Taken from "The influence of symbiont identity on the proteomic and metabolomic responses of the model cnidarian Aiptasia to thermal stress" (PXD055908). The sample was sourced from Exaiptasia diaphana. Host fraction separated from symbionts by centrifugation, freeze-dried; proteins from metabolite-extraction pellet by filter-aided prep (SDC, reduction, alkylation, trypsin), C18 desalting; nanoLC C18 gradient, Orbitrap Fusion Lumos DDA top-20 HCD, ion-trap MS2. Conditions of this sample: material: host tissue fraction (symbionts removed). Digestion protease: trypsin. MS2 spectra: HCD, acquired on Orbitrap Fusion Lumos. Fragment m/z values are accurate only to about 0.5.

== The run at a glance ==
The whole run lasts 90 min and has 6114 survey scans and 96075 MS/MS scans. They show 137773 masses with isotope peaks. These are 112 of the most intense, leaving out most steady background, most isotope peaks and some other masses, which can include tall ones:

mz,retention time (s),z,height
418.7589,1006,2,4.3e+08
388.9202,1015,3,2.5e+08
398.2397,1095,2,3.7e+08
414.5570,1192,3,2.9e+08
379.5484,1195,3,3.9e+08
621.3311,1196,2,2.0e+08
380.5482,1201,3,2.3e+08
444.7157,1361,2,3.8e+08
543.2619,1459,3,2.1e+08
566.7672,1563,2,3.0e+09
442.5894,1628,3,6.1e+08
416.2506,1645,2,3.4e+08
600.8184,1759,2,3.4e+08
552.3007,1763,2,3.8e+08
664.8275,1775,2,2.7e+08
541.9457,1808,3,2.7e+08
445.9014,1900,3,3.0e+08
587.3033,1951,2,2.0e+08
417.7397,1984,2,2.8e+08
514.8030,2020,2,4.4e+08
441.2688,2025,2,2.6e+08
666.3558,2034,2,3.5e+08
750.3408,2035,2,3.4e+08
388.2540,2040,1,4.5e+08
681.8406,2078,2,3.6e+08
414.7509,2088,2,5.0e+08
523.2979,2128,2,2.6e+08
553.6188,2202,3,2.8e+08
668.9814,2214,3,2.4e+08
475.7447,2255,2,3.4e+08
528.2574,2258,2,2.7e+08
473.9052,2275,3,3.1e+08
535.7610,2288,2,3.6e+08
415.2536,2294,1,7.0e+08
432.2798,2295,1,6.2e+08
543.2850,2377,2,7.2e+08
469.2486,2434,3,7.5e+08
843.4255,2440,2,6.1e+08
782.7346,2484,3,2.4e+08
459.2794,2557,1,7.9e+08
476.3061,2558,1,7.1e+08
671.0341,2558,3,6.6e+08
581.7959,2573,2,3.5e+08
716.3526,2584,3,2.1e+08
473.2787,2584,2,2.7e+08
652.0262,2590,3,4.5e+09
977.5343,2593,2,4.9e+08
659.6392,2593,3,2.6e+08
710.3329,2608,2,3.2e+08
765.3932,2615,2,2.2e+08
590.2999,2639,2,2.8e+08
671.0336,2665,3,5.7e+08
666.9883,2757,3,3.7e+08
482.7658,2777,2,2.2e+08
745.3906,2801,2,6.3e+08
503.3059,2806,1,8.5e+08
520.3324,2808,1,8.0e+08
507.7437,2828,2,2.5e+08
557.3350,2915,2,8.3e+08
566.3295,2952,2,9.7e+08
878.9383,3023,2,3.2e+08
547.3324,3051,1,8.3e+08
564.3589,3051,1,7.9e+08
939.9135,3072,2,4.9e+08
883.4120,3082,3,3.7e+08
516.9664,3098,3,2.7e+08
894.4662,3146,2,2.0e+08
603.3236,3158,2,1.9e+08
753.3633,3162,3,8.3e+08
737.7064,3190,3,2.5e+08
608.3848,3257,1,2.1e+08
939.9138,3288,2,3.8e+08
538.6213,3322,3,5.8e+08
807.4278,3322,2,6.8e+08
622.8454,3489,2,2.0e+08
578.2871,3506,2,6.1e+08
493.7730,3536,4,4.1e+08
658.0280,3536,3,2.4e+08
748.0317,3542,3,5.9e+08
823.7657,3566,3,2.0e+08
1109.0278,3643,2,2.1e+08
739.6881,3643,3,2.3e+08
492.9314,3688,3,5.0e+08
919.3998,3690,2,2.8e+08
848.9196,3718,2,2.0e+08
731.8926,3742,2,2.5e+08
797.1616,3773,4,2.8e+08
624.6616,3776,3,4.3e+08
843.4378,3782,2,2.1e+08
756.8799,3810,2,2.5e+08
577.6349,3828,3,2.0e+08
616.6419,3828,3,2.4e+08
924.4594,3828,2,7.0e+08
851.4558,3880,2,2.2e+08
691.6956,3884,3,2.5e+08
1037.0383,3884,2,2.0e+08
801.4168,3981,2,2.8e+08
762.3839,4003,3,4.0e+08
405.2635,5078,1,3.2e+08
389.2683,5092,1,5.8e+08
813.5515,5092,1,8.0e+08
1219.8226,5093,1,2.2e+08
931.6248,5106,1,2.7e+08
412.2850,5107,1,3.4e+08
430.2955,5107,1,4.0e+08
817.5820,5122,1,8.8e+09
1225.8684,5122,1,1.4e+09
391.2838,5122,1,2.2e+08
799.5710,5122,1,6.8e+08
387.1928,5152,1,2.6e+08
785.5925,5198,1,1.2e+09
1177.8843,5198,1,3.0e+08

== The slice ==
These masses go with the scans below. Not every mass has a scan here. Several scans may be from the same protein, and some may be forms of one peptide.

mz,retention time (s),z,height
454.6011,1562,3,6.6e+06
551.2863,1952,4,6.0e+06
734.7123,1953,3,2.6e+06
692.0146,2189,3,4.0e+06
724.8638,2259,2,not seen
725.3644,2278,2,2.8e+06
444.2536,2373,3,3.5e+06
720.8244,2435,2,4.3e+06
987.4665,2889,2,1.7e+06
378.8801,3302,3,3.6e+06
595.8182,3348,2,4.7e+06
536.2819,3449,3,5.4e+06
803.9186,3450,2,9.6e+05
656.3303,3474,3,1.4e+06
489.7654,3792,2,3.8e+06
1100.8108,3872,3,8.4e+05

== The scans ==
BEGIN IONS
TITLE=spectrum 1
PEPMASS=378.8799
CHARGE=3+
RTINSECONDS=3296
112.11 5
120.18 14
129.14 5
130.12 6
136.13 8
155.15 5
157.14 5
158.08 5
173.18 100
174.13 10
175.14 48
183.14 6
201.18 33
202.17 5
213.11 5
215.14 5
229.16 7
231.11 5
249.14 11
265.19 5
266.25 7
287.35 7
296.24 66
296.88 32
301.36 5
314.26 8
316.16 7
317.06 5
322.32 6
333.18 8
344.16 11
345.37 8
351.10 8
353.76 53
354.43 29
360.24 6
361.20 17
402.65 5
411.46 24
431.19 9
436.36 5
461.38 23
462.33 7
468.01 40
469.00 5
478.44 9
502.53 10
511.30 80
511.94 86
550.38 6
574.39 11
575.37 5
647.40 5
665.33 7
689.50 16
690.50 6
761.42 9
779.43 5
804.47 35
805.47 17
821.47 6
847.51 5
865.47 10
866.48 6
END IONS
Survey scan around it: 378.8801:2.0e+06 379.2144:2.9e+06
Explained peaks:
| m/z | ion |
|---|---|
| 173.18 | a2 |
| 511.30 | y8++ |
| 296.24 | y4++ |
| 353.76 | y5++ |
| 175.14 | y1 |
| 468.01 | y7++ |
| 804.47 | b7 |
| 201.18 | b2 |
| 411.46 | y6++ |
| 461.38 | y3-NH3 |
| 805.47 | b7 iso1 |
| 689.50 | y5-NH3 |
| 120.18 | imm(F) |
| 574.39 | y4-NH3 |
| 502.53 | y8-H2O++ |
| 478.44 | y3 |
| 314.26 | b3 |
| 462.33 | y3-NH3 iso1 |
| 183.14 | b2-H2O |
| 821.47 | y6 |
| 690.50 | y5-NH3 iso1 |
| 575.37 | y4-NH3 iso1 |
| 215.14 | b4++ |
Putative peptide: ISLDDIFRR (prob. 99%)
Protein: Laminin subunit beta-1 (A0A913YM85)

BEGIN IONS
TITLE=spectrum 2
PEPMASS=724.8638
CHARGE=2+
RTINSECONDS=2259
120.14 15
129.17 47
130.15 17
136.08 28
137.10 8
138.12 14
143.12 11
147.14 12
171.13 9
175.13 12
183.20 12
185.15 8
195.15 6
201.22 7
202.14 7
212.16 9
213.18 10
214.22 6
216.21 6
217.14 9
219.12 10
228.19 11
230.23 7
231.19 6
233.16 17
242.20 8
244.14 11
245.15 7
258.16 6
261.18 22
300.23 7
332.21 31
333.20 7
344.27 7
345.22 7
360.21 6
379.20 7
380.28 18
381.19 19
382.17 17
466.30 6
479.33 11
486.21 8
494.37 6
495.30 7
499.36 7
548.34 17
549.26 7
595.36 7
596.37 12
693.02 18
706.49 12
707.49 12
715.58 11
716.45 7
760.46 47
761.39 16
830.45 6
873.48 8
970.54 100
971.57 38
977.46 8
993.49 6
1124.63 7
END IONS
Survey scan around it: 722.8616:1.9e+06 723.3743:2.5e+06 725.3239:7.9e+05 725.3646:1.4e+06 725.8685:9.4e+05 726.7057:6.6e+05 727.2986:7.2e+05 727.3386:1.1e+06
Explained peaks:
| m/z | ion |
|---|---|
| 970.54 | y9 |
| 760.46 | y7 |
| 971.57 | y9 iso1 |
| 332.21 | b3 |
| 261.18 | b2 |
| 233.16 | a2 |
| 548.34 | y5 |
| 761.39 | y7 iso1 |
| 175.13 | y1 |
| 479.33 | b4 |
| 228.19 | y2-H2O |
| 244.14 | b2-NH3 |
| 873.48 | y8 |
| 549.26 | y5 iso1 |
| 360.21 | y3 |
Putative peptide: FLAM[Oxidation]PLPDTSNAR (prob. 99%)
Protein: Laminin subunit beta-1 (A0A913YM85)

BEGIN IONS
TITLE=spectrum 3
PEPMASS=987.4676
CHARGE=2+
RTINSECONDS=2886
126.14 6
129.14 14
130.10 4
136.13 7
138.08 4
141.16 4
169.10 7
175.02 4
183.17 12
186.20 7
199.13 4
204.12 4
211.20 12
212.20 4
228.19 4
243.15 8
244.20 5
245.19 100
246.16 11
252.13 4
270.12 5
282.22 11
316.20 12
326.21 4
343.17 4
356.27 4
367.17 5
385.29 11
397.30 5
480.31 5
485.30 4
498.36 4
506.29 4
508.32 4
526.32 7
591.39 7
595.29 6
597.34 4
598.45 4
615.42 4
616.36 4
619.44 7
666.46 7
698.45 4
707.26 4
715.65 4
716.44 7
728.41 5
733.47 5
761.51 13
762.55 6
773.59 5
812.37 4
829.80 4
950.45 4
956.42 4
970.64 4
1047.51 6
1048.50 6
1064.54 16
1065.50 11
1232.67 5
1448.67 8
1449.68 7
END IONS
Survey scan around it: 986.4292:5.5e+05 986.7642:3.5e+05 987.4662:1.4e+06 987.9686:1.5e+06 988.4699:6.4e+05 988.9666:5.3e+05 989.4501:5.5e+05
Explained peaks:
| m/z | ion |
|---|---|
| 245.19 | y2 |
| 1064.54 | b9 |
| 316.20 | y3 |
| 211.20 | b2-NH3 |
| 1065.50 | b9 iso1 |
| 1448.67 | b13 |
| 716.44 | b6-NH3 |
| 619.44 | b5 |
| 591.39 | a5 |
| 526.32 | y5 |
| 1449.68 | b13 iso1 |
| 136.13 | imm(Y) |
| 1047.51 | b9-NH3 |
| 1232.67 | b11 |
| 733.47 | b6 |
| 950.45 | b8 |
| 326.21 | b3-NH3 |
| 506.29 | b4 |
| 228.19 | b2 |
| 343.17 | b3 |
| 508.32 | y5-H2O |
Putative peptide: KVDYINGC[Carbamidomethyl]NPATDPLAPE (prob. 99%)
Protein: Laminin subunit beta-1 (A0A913YM85)

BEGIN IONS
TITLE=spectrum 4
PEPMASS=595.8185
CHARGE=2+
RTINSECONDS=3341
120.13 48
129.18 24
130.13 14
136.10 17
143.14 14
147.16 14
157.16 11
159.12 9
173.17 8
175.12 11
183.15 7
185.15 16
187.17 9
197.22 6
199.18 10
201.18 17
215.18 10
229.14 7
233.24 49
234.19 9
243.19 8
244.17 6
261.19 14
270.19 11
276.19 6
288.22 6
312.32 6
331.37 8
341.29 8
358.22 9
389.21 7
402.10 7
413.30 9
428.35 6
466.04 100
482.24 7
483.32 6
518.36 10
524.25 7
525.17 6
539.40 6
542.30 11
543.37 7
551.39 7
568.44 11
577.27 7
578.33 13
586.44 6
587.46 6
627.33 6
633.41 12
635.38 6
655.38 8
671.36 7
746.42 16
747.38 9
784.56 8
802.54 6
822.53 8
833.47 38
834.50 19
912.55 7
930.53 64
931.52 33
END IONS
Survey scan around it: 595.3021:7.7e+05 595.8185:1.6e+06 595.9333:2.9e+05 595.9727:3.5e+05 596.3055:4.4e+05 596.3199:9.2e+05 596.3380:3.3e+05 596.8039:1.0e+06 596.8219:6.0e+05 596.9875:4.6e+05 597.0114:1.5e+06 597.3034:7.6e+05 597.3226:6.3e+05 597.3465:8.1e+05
Explained peaks:
| m/z | ion |
|---|---|
| 466.04 | y8++ |
| 930.53 | y8 |
| 233.24 | a2 |
| 120.13 | imm(F) |
| 833.47 | y7 |
| 931.52 | y8 iso1 |
| 129.18 | y1-H2O |
| 834.50 | y7 iso1 |
| 746.42 | y6 |
| 147.16 | y1 |
| 261.19 | b2 |
| 633.41 | y5 |
| 518.36 | y4 |
| 747.38 | y6 iso1 |
| 358.22 | b3 |
| 655.38 | b6-H2O |
| 243.19 | b2-H2O |
| 389.21 | y3 |
| 912.55 | y8-H2O |
| 539.40 | y9++ |
| 802.54 | b7 |
| 276.19 | y2 |
Putative peptide: LFPSIDELEK (prob. 99%)
Protein: Laminin subunit beta-1 (A0A913YM85)

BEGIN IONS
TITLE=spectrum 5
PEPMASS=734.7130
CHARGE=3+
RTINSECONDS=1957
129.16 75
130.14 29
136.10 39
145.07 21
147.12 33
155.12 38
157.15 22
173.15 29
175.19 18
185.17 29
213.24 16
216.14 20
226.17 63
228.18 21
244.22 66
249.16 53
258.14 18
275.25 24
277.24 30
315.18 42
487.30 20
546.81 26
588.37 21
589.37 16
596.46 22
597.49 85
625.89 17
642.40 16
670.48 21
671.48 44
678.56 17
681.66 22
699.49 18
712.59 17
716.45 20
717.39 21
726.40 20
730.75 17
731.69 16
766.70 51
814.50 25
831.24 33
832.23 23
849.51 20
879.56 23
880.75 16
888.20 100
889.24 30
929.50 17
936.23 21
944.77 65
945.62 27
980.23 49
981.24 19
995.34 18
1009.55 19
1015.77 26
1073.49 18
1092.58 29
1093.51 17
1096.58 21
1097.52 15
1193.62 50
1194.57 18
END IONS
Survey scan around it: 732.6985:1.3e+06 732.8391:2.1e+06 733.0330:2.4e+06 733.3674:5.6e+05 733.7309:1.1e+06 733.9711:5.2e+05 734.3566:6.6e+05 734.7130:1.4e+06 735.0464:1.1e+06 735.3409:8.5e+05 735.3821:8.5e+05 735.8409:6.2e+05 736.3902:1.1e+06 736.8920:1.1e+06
Explained peaks:
| m/z | ion |
|---|---|
| 888.20 | y16++ |
| 129.16 | y1-H2O |
| 244.22 | b3 |
| 944.77 | y8 or y17++ |
| 226.17 | b3-H2O |
| 766.70 | y14++ |
| 980.23 | y18++ |
| 671.48 | b7 |
| 315.18 | b4 |
| 155.12 | b2-H2O |
| 831.24 | y15++ |
| 147.12 | y1 |
| 173.15 | b2 |
| 1015.77 | y19++ |
| 275.25 | y2 |
| 145.07 | a2 |
| 216.14 | a3 |
| 487.30 | y4 |
| 849.51 | b17-H2O++ |
Putative peptide: ATAAINEANADTDKAEEIVKK (prob. 99%)
Protein: Laminin subunit beta-1 (A0A913YM85)

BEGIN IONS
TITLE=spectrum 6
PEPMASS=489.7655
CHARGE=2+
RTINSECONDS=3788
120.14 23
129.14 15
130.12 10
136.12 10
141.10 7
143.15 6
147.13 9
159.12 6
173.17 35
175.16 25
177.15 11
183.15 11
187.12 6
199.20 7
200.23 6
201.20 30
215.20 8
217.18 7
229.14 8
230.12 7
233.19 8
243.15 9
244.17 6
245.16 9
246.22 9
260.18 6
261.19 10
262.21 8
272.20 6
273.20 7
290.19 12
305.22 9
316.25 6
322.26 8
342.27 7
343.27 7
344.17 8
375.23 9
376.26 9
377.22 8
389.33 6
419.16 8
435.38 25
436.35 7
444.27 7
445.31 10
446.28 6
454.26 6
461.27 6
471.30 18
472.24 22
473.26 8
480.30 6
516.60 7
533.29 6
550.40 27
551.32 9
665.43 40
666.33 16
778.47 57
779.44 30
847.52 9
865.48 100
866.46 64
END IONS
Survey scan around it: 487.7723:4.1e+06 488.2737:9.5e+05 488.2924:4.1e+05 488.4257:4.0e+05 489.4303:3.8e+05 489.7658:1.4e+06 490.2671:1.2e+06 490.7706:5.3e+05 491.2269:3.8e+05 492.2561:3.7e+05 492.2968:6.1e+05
Compared with scan 1, the neutral mass is about 156.10 Da lighter. Recurring here: that scan's b2 and y1. Shifted by that mass: that scan's y3 to 322.26 (y2 here), y6 to 665.43 (y5 here).
Explained peaks:
| m/z | ion |
|---|---|
| 865.48 | y7 |
| 866.46 | y7 iso1 |
| 778.47 | y6 |
| 665.43 | y5 |
| 173.17 | a2 |
| 201.20 | b2 |
| 779.44 | y6 iso1 |
| 550.40 | y4 |
| 175.16 | y1 |
| 435.38 | y3 |
| 120.14 | imm(F) |
| 666.33 | y5 iso1 |
| 183.15 | b2-H2O |
| 551.32 | y4 iso1 |
| 847.52 | y7-H2O |
| 305.22 | y2-NH3 |
| 322.26 | y2 |
| 436.35 | y3 iso1 |
| 533.29 | y4-NH3 |
Putative peptide: ISLDDIFR (prob. 99%)
Protein: Laminin subunit beta-1 (A0A913YM85)

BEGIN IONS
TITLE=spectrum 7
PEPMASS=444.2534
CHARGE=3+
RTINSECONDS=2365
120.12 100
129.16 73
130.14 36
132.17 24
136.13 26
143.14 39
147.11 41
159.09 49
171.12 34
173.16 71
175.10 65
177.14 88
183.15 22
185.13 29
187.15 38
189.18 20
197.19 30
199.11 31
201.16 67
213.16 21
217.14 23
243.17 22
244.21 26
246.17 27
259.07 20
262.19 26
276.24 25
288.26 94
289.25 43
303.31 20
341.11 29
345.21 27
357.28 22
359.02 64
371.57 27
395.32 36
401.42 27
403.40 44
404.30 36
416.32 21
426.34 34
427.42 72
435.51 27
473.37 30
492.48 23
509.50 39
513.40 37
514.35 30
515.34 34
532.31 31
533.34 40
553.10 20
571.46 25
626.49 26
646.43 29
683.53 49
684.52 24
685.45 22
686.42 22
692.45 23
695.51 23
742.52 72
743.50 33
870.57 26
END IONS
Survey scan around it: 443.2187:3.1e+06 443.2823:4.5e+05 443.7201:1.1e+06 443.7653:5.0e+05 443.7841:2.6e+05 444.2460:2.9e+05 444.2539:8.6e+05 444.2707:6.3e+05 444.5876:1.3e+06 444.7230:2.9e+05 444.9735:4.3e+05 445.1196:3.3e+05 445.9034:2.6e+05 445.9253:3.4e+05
Explained peaks:
| m/z | ion |
|---|---|
| 120.12 | imm(F) |
| 742.52 | y7 |
| 173.16 | a2 |
| 201.16 | b2 |
| 175.10 | y1 |
| 509.50 | y9++ |
| 473.37 | y4 |
| 646.43 | b6 |
| 870.57 | y8 |
| 571.46 | b5-H2O or y5-NH3 |
| 183.15 | b2-H2O |
| 416.32 | y3 |
| 303.31 | y2 |
Putative peptide: ISIFQGPDGLKR (prob. 99%)
Protein: Laminin subunit beta-1 (A0A913YM85)

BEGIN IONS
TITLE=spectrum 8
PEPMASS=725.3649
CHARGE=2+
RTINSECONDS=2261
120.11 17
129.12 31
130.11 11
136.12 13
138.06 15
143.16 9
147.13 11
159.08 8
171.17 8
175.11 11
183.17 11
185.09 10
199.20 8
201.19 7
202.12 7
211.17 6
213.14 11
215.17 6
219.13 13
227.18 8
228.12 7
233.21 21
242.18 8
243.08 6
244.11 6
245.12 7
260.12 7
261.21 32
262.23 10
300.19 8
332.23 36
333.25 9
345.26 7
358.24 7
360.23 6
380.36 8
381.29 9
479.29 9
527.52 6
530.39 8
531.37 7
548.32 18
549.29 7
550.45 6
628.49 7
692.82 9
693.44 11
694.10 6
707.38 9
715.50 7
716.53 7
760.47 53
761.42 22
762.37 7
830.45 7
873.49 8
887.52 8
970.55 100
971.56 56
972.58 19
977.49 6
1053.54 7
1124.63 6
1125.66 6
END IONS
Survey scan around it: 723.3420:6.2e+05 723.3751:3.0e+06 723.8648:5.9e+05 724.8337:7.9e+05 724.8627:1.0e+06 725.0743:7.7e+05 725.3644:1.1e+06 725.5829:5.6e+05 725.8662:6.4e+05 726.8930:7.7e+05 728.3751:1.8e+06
Explained peaks:
| m/z | ion |
|---|---|
| 970.55 | y9 |
| 971.56 | y9 iso1 |
| 760.47 | y7 |
| 332.23 | b3 |
| 261.21 | b2 |
| 761.42 | y7 iso1 |
| 233.21 | a2 |
| 548.32 | y5 |
| 175.11 | y1 |
| 479.29 | b4 |
| 530.39 | y5-H2O |
| 549.29 | y5 iso1 |
| 360.23 | y3 |
Putative peptide: FLAM[Oxidation]PLPDTSNAR at M+1 (prob. 99%)
Protein: Laminin subunit beta-1 (A0A913YM85)

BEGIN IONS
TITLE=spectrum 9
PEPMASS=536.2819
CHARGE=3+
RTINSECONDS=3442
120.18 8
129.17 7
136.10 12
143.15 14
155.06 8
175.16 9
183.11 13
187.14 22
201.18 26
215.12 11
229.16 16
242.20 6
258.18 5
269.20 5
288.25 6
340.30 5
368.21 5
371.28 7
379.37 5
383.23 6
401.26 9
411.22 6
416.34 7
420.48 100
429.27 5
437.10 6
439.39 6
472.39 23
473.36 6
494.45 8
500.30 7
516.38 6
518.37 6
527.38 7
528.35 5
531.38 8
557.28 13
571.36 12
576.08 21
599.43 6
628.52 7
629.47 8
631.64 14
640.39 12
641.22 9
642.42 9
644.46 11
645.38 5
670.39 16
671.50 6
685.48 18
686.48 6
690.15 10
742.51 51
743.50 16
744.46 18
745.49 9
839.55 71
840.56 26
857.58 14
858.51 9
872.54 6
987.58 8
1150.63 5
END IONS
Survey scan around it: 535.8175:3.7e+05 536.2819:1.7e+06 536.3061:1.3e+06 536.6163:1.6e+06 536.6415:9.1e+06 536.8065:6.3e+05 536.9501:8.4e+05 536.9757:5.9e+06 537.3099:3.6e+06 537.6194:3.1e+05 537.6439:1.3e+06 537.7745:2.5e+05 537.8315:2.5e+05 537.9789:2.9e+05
Explained peaks:
| m/z | ion |
|---|---|
| 201.18 | a2 |
| 576.08 | y9++ |
| 229.16 | b2 |
| 136.10 | imm(Y) |
| 640.39 | y10++ |
| 644.46 | y5 |
| 690.15 | y11++ |
| 175.16 | y1 |
| 531.38 | y4 |
| 987.58 | y8 |
| 494.45 | y8++ |
| 416.34 | y3 |
| 437.10 | y7++ |
| 872.54 | y7 |
| 288.25 | y2 |
| 439.39 | b4-H2O |
| 379.37 | y6++ |
| 645.38 | y5 iso1 |
| 368.21 | b6++ |
| 429.27 | a4 |
| 1150.63 | y9 |
Putative peptide: EVVEYDDLIDKLR (prob. 99%)
Protein: Laminin subunit beta-1 (A0A913YM85)

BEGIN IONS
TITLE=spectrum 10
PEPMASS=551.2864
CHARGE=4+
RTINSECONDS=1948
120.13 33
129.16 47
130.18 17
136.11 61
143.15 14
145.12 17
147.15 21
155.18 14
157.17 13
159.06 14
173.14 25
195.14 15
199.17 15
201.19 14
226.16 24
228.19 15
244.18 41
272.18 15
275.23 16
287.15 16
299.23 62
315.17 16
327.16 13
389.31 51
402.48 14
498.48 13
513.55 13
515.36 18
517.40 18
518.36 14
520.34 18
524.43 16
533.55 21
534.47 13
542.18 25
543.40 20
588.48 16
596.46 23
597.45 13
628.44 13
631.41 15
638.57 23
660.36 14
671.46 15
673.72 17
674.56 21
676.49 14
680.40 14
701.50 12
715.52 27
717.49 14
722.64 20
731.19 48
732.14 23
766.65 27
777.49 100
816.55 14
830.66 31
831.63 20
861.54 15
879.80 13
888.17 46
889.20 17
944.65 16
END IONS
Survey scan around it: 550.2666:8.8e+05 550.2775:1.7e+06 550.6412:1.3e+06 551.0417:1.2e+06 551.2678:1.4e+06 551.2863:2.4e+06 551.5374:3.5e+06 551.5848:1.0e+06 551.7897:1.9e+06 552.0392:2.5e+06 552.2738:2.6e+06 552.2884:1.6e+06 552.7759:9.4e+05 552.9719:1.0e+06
The same neutral mass as scan 5, in a different charge state and at about the same time. Shared peaks include that scan's b2, b3, b4, b7, y1, y2, y14++ and y16++.
Explained peaks:
| m/z | ion |
|---|---|
| 731.19 | y13++ |
| 129.16 | y1-H2O |
| 888.17 | y16++ |
| 244.18 | b3 |
| 830.66 | y15++ |
| 766.65 | y14++ |
| 173.14 | b2 |
| 542.18 | b6 |
| 226.16 | b3-H2O |
| 638.57 | y11++ |
| 147.15 | y1 |
| 145.12 | a2 |
| 315.17 | b4 |
| 275.23 | y2 |
| 944.65 | y8 or y17++ |
| 671.46 | b7 |
| 816.55 | y7 |
| 155.18 | b2-H2O |
Putative peptide: ATAAINEANADTDKAEEIVKK (prob. 99%)
Protein: Laminin subunit beta-1 (A0A913YM85)

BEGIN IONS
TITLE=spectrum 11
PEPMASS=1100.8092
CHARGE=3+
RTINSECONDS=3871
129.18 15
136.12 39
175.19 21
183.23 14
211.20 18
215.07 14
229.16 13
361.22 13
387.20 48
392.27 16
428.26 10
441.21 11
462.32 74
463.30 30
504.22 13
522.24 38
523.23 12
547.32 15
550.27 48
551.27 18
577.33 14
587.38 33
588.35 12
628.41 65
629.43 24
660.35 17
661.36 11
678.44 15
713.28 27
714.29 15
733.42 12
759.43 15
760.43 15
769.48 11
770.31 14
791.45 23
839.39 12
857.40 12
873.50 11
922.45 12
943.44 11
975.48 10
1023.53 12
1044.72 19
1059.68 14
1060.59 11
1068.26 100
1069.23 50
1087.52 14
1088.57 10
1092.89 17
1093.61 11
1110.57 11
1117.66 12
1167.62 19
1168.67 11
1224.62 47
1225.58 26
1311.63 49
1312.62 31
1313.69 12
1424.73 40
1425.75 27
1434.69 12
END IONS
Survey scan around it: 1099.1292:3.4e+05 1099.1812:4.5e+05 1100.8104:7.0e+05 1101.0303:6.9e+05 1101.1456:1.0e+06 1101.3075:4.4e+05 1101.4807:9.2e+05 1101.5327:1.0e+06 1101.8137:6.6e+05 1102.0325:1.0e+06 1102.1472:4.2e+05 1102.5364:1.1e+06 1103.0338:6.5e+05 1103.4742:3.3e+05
Explained peaks:
| m/z | ion |
|---|---|
| 1068.26 | y19++ |
| 462.32 | y4 |
| 550.27 | b5 |
| 387.20 | b4 |
| 136.12 | imm(Y) |
| 522.24 | a5 |
| 463.30 | y4 iso1 |
| 713.28 | b6 |
| 551.27 | b5 iso1 |
| 714.29 | b6 iso1 |
| 129.18 | y1-H2O |
| 183.23 | y3++ |
| 577.33 | y5 |
| 215.07 | b2 |
| 770.31 | b7 |
| 857.40 | b8 |
| 1434.69 | y12-NH3 |
| 839.39 | b8-H2O or y14++ |
| 1117.66 | y20++ |
Putative peptide: C[Pyro-carbamidomethyl]ADGYYGSPLVPGGSC[Carbamidomethyl]KPC[Carbamidomethyl]VC[Carbamidomethyl]NNNIDPFAK (prob. 40%)
Protein: Laminin subunit beta-1 (A0A913YM85), if the peptide is right

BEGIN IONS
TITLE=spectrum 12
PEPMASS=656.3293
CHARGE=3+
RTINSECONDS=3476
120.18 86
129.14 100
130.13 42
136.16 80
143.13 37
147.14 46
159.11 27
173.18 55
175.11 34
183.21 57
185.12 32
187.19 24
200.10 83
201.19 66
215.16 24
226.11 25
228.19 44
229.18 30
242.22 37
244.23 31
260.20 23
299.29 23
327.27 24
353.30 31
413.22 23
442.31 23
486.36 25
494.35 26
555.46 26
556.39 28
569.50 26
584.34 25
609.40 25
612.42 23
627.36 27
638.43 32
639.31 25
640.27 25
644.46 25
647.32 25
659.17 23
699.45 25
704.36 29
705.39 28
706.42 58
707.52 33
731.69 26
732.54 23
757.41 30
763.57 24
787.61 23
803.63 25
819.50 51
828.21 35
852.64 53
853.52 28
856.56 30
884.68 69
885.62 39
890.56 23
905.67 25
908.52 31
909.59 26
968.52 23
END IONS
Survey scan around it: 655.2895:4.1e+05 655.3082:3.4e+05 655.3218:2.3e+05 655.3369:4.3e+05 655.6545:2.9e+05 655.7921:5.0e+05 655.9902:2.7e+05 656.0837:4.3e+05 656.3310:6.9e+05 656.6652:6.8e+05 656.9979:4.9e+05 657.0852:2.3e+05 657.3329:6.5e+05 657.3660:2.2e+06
Explained peaks: no assignments
Putative peptide: no reliable match

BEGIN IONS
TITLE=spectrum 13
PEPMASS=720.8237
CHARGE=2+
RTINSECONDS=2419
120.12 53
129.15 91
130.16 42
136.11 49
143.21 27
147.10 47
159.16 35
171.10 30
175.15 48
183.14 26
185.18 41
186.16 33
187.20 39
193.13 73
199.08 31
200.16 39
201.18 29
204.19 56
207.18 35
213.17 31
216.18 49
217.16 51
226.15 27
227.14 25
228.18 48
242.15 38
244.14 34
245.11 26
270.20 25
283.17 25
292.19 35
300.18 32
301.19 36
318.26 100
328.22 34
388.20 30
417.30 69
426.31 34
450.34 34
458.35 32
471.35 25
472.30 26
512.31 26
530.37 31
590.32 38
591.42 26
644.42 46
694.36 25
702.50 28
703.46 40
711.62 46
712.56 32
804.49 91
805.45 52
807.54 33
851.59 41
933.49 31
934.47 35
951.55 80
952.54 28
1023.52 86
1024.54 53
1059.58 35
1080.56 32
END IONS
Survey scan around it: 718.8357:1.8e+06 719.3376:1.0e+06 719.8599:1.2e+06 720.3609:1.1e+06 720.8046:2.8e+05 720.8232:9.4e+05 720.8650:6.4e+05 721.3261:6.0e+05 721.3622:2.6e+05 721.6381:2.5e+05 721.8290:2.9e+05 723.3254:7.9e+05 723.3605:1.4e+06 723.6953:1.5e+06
Explained peaks:
| m/z | ion |
|---|---|
| 318.26 | y3 |
| 129.15 | y1-H2O |
| 804.49 | y7 |
| 951.55 | y8 |
| 417.30 | y4 |
| 204.19 | y2 |
| 120.12 | imm(F) |
| 805.45 | y7 iso1 |
| 228.18 | b3-H2O |
| 147.10 | y1 |
| 644.42 | y6 |
| 1080.56 | y9 |
| 530.37 | y5 |
| 952.54 | y8 iso1 |
| 472.30 | b5-H2O |
| 512.31 | y5-H2O |
Putative peptide: GSTDEFC[Carbamidomethyl]NIVNGK (prob. 99%)
Protein: Laminin subunit beta-1 (A0A913YM85)

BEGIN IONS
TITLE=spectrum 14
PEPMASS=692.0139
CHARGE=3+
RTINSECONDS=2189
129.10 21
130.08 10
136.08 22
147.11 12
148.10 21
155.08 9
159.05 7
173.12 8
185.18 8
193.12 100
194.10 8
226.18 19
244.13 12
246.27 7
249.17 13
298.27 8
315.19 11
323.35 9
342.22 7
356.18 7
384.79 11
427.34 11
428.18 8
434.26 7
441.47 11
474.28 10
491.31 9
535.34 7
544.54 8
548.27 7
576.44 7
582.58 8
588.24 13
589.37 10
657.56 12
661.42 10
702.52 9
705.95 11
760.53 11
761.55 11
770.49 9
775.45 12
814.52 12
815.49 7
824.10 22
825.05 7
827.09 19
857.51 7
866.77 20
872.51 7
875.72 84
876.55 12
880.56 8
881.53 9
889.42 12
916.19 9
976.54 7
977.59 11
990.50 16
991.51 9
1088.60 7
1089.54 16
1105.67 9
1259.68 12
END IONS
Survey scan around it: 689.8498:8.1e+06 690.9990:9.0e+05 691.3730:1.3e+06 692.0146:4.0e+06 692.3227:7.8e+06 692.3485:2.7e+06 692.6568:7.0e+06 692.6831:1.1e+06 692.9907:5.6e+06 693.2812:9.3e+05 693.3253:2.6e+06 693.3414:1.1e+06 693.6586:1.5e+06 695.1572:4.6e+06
Against scan 10, this peptide measures about 128.10 Da lighter. Shared peaks include scan 10's b2, b3, b4 and y1. Shifted by that mass, divided by the ion's charge: that scan's y14++ to 702.52 (y13++ here), y16++ to 824.10 (y15++ here).
Explained peaks:
| m/z | ion |
|---|---|
| 824.10 | y15++ |
| 129.10 | y1-H2O |
| 226.18 | b3-H2O |
| 147.11 | y1 |
| 244.13 | b3 |
| 315.19 | b4 |
| 916.19 | y17++ |
| 702.52 | y13++ |
| 155.08 | b2-H2O |
| 880.56 | y16++ |
| 173.12 | b2 |
| 246.27 | y2 |
| 342.22 | y3-NH3 |
Putative peptide: ATAAINEANADTDKAEEIVK (prob. 90%)
Protein: Laminin subunit beta-1 (A0A913YM85)

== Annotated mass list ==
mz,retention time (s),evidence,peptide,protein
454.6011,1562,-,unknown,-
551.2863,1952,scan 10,ATAAINEANADTDKAEEIVKK,Laminin subunit beta-1 (A0A913YM85)
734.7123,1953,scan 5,ATAAINEANADTDKAEEIVKK,Laminin subunit beta-1 (A0A913YM85)
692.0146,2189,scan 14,ATAAINEANADTDKAEEIVK,Laminin subunit beta-1 (A0A913YM85)
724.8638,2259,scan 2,FLAM[Oxidation]PLPDTSNAR,Laminin subunit beta-1 (A0A913YM85)
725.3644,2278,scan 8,FLAM[Oxidation]PLPDTSNAR at M+1,Laminin subunit beta-1 (A0A913YM85)
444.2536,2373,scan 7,ISIFQGPDGLKR,Laminin subunit beta-1 (A0A913YM85)
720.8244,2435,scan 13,GSTDEFC[Carbamidomethyl]NIVNGK,Laminin subunit beta-1 (A0A913YM85)
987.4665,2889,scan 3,KVDYINGC[Carbamidomethyl]NPATDPLAPE,Laminin subunit beta-1 (A0A913YM85)
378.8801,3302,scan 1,ISLDDIFRR,Laminin subunit beta-1 (A0A913YM85)
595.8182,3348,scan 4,LFPSIDELEK,Laminin subunit beta-1 (A0A913YM85)
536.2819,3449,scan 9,EVVEYDDLIDKLR,Laminin subunit beta-1 (A0A913YM85)
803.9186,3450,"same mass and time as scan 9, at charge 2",EVVEYDDLIDKLR,Laminin subunit beta-1 (A0A913YM85)
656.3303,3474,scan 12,unknown,-
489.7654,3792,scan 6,ISLDDIFR,Laminin subunit beta-1 (A0A913YM85)
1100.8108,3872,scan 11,C[Pyro-carbamidomethyl]ADGYYGSPLVPGGSC[Carbamidomethyl]KPC[Carbamidomethyl]VC[Carbamidomethyl]NNNIDPFAK (only a guess),"Laminin subunit beta-1 (A0A913YM85), if the peptide is right"

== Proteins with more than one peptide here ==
- Scans 1, 2, 3, 4, 5, 6, 7, 8, 9, 10, 13 and 14: 10 peptides of Laminin subunit beta-1 (A0A913YM85). These scans cover residues 505-516, 618-630, 1164-1172, 1290-1302, 1389-1419, 1525-1537 and 1553-1570 of its 1570 residues. Scan 11 may belong here too.